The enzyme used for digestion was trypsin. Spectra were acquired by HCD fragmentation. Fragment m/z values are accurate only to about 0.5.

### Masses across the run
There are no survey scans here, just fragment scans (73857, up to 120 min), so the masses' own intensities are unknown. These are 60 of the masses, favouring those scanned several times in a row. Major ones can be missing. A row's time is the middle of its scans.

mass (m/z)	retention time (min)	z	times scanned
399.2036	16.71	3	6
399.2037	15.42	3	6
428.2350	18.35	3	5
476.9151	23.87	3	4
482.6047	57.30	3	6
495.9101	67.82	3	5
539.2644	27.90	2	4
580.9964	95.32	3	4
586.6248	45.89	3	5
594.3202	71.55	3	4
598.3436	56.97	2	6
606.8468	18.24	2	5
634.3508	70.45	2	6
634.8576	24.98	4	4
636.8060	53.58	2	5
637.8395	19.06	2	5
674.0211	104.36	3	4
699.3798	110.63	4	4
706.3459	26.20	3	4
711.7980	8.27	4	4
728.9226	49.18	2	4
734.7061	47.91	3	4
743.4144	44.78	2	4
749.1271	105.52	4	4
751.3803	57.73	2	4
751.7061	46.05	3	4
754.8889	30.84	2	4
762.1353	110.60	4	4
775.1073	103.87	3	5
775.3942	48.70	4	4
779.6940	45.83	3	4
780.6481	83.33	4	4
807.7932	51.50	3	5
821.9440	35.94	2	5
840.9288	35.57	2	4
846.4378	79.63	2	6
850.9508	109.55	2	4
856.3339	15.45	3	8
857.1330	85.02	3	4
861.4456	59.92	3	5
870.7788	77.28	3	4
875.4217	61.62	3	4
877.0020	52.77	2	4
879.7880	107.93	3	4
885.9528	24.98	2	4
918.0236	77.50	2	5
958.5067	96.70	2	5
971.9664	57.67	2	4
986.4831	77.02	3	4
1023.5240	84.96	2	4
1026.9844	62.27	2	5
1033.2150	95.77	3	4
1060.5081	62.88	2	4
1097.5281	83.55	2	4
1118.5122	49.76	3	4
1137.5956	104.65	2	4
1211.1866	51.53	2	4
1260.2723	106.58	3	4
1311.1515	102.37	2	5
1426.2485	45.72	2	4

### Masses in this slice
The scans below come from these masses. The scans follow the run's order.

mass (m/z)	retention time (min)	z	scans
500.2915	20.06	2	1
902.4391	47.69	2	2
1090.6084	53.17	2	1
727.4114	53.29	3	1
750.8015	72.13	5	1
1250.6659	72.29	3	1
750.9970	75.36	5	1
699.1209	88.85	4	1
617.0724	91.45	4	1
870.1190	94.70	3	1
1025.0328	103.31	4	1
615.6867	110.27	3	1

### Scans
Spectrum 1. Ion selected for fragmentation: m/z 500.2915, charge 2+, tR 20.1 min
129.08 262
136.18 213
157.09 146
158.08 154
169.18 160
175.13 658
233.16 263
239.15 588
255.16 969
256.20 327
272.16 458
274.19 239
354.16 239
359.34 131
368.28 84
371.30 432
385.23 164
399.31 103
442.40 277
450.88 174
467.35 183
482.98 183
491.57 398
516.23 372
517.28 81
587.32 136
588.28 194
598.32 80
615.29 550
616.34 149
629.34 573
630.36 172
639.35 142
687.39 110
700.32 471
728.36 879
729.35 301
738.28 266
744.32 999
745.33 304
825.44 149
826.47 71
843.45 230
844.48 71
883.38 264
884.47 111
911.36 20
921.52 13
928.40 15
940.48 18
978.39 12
Fragment ions:
744.32 y(6)
728.36 b(6)
175.13 y(1)
239.15 b(2)-17
629.34 y(5)
615.29 b(5)
272.16 y(2)
371.30 b(3)
491.57 p-18^2
516.23 y(4)
745.33 y(6) M+1
729.35 b(6) M+1
354.16 b(3)-17
450.88 y(7)^2
630.36 y(5) M+1
385.23 y(3)
158.08 y(1)-17
616.34 b(5) M+1
825.44 b(7)
157.09 y(1)-18
587.32 a(5)
368.28 y(3)-17
517.28 y(4) M+1
598.32 b(5)-17
826.47 b(7) M+1
Ranked matches:
1) VRDIMIPR: 90%

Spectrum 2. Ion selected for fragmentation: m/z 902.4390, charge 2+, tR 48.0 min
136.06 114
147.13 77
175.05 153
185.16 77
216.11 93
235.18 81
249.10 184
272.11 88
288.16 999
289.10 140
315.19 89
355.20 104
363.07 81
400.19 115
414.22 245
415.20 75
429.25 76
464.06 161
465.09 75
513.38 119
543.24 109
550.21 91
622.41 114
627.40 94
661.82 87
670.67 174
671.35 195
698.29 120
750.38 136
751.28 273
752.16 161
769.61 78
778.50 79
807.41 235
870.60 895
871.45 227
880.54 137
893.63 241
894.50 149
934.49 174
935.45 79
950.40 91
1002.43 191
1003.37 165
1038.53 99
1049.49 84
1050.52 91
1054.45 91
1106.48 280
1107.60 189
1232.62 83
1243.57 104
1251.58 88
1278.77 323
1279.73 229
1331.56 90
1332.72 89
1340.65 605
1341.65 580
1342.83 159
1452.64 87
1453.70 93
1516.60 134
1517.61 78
Fragment ions:
288.16 y(2)
1340.65 y(12)
1341.65 y(12) M+1
1106.48 y(10)
893.63 p-18^2
1107.60 y(10) M+1
249.10 b(2)
934.49 y(8)
464.06 b(4)
175.05 y(1)
750.38 y(6)
1516.60 b(14)
698.29 b(6)
622.41 y(11)^2
543.24 b(5)-18
1243.57 y(11)
1054.45 b(10)
550.21 y(4)
1049.49 y(9)
363.07 b(3)
935.45 y(8) M+1
778.50 y(14)^2
1517.61 b(14) M+1
769.61 y(14)-18^2
Ranked matches:
1) TM[Oxidation]NTPHGDAITVFDLR: 99%

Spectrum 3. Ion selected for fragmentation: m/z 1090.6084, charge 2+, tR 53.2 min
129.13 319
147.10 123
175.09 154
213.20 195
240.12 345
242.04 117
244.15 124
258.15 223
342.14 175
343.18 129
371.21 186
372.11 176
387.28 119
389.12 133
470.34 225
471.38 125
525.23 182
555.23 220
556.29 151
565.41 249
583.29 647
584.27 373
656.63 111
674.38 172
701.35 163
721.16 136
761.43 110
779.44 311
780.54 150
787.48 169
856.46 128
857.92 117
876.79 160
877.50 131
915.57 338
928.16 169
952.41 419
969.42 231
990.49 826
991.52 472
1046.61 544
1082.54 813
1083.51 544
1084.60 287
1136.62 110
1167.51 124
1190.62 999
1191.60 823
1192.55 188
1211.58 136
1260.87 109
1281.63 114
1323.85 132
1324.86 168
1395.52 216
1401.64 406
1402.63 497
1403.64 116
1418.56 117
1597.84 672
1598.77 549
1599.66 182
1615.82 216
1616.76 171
Fragment ions:
1082.54 p-17^2
1597.84 y(15)
583.29 b(5)
1598.77 y(15) M+1
1401.64 y(13)
129.13 y(1)-18
779.44 b(7)
565.41 b(5)-18
470.34 b(4)
213.20 b(2)
342.14 b(3)
701.35 y(13)^2
780.54 b(7) M+1
856.46 y(16)^2
147.10 y(1)
761.43 b(7)-18
Ranked matches:
1) LVEKLPVPQNEVITDASVTK: 99%

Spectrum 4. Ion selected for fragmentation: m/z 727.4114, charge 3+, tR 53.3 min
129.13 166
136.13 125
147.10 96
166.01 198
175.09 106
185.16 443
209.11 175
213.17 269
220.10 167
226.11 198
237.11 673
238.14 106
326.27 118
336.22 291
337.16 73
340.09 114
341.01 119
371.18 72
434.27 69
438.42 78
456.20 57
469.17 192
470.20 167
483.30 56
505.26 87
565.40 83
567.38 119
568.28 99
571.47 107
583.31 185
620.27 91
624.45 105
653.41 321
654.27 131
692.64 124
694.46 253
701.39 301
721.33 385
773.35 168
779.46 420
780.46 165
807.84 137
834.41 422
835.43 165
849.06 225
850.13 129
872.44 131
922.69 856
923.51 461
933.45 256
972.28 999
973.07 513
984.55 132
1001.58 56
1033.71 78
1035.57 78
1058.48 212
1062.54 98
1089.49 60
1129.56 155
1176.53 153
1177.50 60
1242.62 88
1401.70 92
Same neutral mass as scan 3, in a different charge state and at about the same time. Shared peaks include that scan's b(2), b(5), b(7), y(1), y(13) and y(13)^2.
Fragment ions:
185.16 a(2)
834.41 y(8)
779.46 b(7)
721.33 y(7)
701.39 y(13)^2
213.17 b(2)
933.45 y(9)
583.31 b(5)
129.13 y(1)-18
780.46 b(7) M+1
835.43 y(8) M+1
1176.53 y(11)
984.55 y(18)^2
341.01 b(6)^2
624.45 b(11)^2
1062.54 y(10)
147.10 y(1)
1401.70 y(13)
620.27 y(6)
505.26 y(5)
565.40 b(5)-18
434.27 y(4)
1177.50 y(11) M+1
Ranked matches:
1) LVEKLPVPQNEVITDASVTK: 99%

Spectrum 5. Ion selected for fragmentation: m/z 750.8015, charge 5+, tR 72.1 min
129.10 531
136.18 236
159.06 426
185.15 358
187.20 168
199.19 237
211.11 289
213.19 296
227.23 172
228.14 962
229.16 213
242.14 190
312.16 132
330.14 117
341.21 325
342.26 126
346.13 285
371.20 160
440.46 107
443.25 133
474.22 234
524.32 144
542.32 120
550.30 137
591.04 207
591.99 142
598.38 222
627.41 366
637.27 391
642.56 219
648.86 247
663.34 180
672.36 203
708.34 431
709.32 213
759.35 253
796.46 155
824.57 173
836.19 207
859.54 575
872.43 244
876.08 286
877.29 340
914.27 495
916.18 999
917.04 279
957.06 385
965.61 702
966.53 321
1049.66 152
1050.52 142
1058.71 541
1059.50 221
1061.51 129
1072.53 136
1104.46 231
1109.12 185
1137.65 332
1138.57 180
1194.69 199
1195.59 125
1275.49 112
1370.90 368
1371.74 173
Fragment ions:
916.18 y(17)^2
228.14 b(2)
965.61 y(18)^2
859.54 y(16)^2
1058.71 y(19)^2
914.27 y(26)^3
708.34 y(7)
159.06 immonium W
637.27 y(6)
1370.90 y(26)^2
1137.65 y(11) or y(21)^2
341.21 b(3)
211.11 b(2)-17
346.13 y(4)
136.18 immonium Y
474.22 y(5)
1104.46 y(31)^3
709.32 y(7) M+1
1194.69 y(22)^2
1109.12 y(20)^2
1049.66 y(19)-18^2
1061.51 y(30)^3
Ranked matches:
1) VQLVETVIKPALANGTWVIGDRHDLSTQAYQGGGR: 99%

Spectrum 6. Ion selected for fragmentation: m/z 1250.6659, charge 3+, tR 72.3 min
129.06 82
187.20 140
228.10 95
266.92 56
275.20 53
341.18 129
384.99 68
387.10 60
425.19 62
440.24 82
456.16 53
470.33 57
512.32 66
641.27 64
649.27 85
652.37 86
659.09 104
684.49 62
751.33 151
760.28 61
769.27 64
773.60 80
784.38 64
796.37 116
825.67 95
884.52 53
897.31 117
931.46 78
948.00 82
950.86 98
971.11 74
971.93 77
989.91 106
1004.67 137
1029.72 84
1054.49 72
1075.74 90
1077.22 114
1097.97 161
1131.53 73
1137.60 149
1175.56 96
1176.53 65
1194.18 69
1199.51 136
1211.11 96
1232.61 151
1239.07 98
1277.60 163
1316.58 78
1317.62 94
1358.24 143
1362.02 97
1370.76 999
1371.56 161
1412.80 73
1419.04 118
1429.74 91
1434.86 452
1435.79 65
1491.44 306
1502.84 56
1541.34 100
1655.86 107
Same neutral mass as scan 5, in a different charge state and at about the same time. Shared peaks include scan 5's b(2), b(3) and y(26)^2.
Fragment ions:
1370.76 y(26)^2
1434.86 y(27)^2
1491.44 y(28)^2
1277.60 y(24)-18^2
751.33 b(7)-18
1137.60 y(11) or y(21)^2
341.18 b(3)
1655.86 y(31)^2
1362.02 y(26)-18^2 or y(26)-17^2
228.10 b(2)
652.37 b(6)-18
440.24 b(4)
773.60 y(14)^2
769.27 b(7)
456.16 y(5)-18
Ranked matches:
1) VQLVETVIKPALANGTWVIGDRHDLSTQAYQGGGR: 90%

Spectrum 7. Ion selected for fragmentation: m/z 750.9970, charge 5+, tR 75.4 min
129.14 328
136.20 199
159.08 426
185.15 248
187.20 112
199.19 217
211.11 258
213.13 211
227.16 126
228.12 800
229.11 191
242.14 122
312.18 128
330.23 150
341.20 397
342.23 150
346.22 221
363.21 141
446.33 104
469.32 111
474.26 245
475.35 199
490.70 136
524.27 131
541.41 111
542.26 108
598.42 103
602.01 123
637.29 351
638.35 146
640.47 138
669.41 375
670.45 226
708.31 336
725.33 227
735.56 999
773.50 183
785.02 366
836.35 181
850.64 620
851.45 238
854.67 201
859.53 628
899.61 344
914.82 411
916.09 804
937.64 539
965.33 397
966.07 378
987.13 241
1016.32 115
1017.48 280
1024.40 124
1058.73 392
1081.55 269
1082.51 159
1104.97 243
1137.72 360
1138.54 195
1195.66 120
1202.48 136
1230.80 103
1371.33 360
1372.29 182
Compared with scan 6, this peptide measures about 0.97 Da heavier. The peaks in common include that scan's b(2), b(3) and y(14)^2.
Fragment ions:
916.09 y(17)^2
228.12 b(2)
859.53 y(16)^2
159.08 immonium W
914.82 y(26)^3
341.20 b(3)
965.33 y(18)^2
1058.73 y(19)^2
1371.33 y(26)^2
637.29 y(6)
708.31 y(7)
1017.48 b(19)^2
211.11 b(2)-17
474.26 y(5)
346.22 y(4)
136.20 immonium Y
773.50 y(14)^2
836.35 y(8)
638.35 y(6) M+1
1024.40 y(10)
469.32 y(9)^2
1230.80 y(23)^2
Ranked matches:
1) VQLVETVIKPALAN[Deamidated]GTWVIGDRHDLSTQAYQGGGR: 90%

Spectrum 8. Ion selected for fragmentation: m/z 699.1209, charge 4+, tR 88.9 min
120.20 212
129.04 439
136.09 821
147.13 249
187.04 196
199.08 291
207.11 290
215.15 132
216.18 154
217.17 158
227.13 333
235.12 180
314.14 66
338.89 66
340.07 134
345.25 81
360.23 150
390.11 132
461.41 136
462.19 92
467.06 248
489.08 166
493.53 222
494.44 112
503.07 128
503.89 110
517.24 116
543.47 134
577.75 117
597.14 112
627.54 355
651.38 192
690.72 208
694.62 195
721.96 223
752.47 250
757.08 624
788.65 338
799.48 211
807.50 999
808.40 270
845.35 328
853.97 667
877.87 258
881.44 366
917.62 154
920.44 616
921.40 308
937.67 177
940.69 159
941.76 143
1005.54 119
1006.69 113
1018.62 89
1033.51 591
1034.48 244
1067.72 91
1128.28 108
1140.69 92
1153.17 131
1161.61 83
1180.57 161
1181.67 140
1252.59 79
Fragment ions:
807.50 y(15)^2 or b(7)
136.09 immonium Y
853.97 y(23)^3
757.08 y(14)^2
920.44 b(8)
1033.51 b(9)
129.04 y(1)-18
881.44 y(16)^2
788.65 b(14)-18^2
921.40 b(8) M+1
207.11 a(2)
147.13 y(1)
467.06 y(13)^3
1034.48 b(9) M+1
120.20 immonium F
694.62 p-18^4
651.38 y(12)^2
235.12 b(2)
937.67 y(17)^2
489.08 y(5)
1180.57 b(10)
217.17 b(2)-18
360.23 y(4)
1181.67 b(10) M+1
543.47 y(10)^2
1153.17 b(20)^2
1005.54 a(9)
517.24 b(9)^2
338.89 b(6)^2
Ranked matches:
1) YAGERVMLLFTNPTDVERLVEGGVK: 50%
2) YAGERVMLLFTNPTDVERIVEGGVK: 50%

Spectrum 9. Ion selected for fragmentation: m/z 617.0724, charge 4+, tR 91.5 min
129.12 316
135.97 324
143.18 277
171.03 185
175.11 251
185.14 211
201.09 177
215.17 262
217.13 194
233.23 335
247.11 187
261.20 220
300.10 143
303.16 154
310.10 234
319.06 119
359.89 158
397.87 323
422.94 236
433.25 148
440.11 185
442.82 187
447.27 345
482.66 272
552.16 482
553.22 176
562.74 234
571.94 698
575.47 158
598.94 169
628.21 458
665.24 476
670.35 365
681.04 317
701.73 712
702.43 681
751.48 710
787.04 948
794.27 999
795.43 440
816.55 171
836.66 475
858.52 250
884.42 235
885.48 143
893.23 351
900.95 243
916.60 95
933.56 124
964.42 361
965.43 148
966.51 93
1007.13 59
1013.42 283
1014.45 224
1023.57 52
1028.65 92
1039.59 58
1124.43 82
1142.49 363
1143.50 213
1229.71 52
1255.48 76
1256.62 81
Fragment ions:
794.27 b(7)
787.04 y(13)^2
701.73 y(11)^2
751.48 y(12)^2
571.94 y(9)^2
552.16 b(5)
665.24 b(6)
836.66 y(14)^2
628.21 y(10)^2
795.43 b(7) M+1
670.35 y(5)
1142.49 y(9)
964.42 b(9)
893.23 b(8)
447.27 b(8)^2
397.87 b(7)^2
1013.42 y(8)
482.66 b(9)^2
175.11 y(1)
900.95 y(15)^2
884.42 y(7)
310.10 b(3)
1014.45 y(8) M+1
1143.50 y(9) M+1
442.82 y(7)^2
440.11 y(3)
553.22 b(5) M+1
303.16 y(2)
965.43 b(9) M+1
885.48 y(7) M+1
1124.43 y(9)-18
1255.48 y(10)
Ranked matches:
1) GHDIEIEVAVFLEETLTEHKR: 99%

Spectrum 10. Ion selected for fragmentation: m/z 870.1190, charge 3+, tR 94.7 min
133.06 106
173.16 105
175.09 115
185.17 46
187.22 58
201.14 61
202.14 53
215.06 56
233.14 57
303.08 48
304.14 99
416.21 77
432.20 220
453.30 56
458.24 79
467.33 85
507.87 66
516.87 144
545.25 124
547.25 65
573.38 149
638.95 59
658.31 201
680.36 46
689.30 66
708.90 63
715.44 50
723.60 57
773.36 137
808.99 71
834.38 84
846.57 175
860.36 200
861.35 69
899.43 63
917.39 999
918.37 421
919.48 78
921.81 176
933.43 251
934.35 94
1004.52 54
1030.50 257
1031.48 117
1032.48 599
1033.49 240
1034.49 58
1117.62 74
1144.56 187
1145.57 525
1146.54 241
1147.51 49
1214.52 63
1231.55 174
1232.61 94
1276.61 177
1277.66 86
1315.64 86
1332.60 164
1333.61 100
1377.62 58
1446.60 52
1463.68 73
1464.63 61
Fragment ions:
917.39 y(8)
1032.48 b(9) or b(19)^2
1145.57 b(10)
1030.50 y(9)
933.43 b(8)
1146.54 b(10) M+1
432.20 y(3)
658.31 y(5)
860.36 y(7)
1144.56 y(10)
1276.61 b(11)
846.57 b(15)^2
1231.55 y(11)
1332.60 y(12)
573.38 b(10)^2
516.87 b(9)^2
773.36 y(6)
545.25 y(4)
1031.48 y(9) M+1
175.09 y(1)
173.16 a(2)
1333.61 y(12) M+1
304.14 y(2)
1232.61 y(11) M+1
934.35 b(8) M+1
1277.66 b(11) M+1
467.33 b(8)^2
834.38 b(7)
1117.62 a(10)
1463.68 y(13)
861.35 y(7) M+1
689.30 b(12)^2
1214.52 y(11)-17
899.43 y(8)-18
201.14 b(2)
638.95 b(11)^2
1377.62 b(12)
1004.52 a(9)
680.36 b(12)-18^2
Ranked matches:
1) TVDFRNTVVIMTSNLGSDLIQER: 99%

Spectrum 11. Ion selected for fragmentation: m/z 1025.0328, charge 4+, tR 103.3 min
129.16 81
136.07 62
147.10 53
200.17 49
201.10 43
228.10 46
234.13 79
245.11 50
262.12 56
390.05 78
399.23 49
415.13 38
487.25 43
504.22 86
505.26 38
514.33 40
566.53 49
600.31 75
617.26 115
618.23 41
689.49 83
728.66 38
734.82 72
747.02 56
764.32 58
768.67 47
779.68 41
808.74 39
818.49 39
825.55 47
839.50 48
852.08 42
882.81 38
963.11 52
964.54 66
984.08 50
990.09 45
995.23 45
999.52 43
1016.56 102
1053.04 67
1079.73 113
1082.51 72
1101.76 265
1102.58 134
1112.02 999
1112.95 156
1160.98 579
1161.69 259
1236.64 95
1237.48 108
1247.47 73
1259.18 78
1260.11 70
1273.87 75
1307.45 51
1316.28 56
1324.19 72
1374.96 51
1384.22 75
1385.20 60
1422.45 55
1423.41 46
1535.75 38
Fragment ions:
1112.02 y(32)^3
1160.98 y(33)^3
1101.76 y(21)^2
617.26 b(5)
1079.73 y(31)^3
1236.64 y(35)^3
504.22 b(4)
689.49 y(13)^2
129.16 y(1)-18
234.13 a(2)
1259.18 y(24)^2
390.05 b(3)
1384.22 y(26)^2
600.31 b(5)-17
1053.04 y(20)^2
764.32 b(6)
262.12 b(2)
147.10 y(1)
245.11 b(2)-17
228.10 y(2)-18
487.25 b(4)-17
618.23 b(5) M+1
505.26 b(4) M+1
Ranked matches:
1) NFQNIFPPSATLHLSN[Deamidated]IPPSVAEEDLRTLFANTGGTVK: 60%
2) NFQNIFPPSATLHLSNIPPSVAEEDLRTLFANTGGTVK at M+1: 20%

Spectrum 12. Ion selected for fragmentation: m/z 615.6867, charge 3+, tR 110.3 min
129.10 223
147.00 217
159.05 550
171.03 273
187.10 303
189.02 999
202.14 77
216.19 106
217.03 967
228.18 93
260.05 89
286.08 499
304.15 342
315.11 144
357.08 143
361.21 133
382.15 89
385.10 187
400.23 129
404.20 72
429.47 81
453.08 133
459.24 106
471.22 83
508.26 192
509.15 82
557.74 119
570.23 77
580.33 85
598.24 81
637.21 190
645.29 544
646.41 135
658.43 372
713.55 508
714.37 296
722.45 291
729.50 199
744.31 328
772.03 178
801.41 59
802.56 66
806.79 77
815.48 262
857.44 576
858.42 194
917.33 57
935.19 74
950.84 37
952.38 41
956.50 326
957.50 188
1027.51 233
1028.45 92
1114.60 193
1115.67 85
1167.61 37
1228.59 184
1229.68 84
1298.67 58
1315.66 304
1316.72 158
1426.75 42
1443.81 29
Fragment ions:
857.44 y(7)
645.29 y(5)
713.55 y(13)-18^2
286.08 b(3)-17
658.43 y(12)^2
744.31 y(6)
956.50 y(8)
1315.66 y(12)
722.45 y(13)^2
815.48 y(15)^2
1027.51 y(9)
129.10 y(1)-18
147.00 y(1)
858.42 y(7) M+1
1114.60 y(10)
508.26 y(4)
957.50 y(8) M+1
385.10 b(4)-17
1228.59 y(11)
772.03 y(14)^2
1316.72 y(12) M+1
646.41 y(5) M+1
361.21 y(3)
557.74 y(10)^2
216.19 b(2)
1028.45 y(9) M+1
260.05 y(2)
1115.67 y(10) M+1
1229.68 y(11) M+1
509.15 y(4) M+1
429.47 y(7)^2
801.41 b(8)-17
1298.67 y(12)-17
1426.75 y(13)-17
1443.81 y(13)
Ranked matches:
1) SKSVQSNSAVLVHFTLK: 90%

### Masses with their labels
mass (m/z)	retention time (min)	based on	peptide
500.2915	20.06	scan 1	VRDIMIPR
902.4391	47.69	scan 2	TM[Oxidation]NTPHGDAITVFDLR
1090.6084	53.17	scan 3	LVEKLPVPQNEVITDASVTK
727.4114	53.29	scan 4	LVEKLPVPQNEVITDASVTK
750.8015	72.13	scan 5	VQLVETVIKPALANGTWVIGDRHDLSTQAYQGGGR
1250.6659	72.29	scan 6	VQLVETVIKPALANGTWVIGDRHDLSTQAYQGGGR
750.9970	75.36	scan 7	VQLVETVIKPALAN[Deamidated]GTWVIGDRHDLSTQAYQGGGR
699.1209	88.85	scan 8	YAGERVMLLFTNPTDVERLVEGGVK (I or L uncertain)
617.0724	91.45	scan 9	GHDIEIEVAVFLEETLTEHKR
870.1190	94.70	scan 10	TVDFRNTVVIMTSNLGSDLIQER
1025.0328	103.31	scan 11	NFQNIFPPSATLHLSN[Deamidated]IPPSVAEEDLRTLFANTGGTVK (uncertain)
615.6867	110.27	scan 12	SKSVQSNSAVLVHFTLK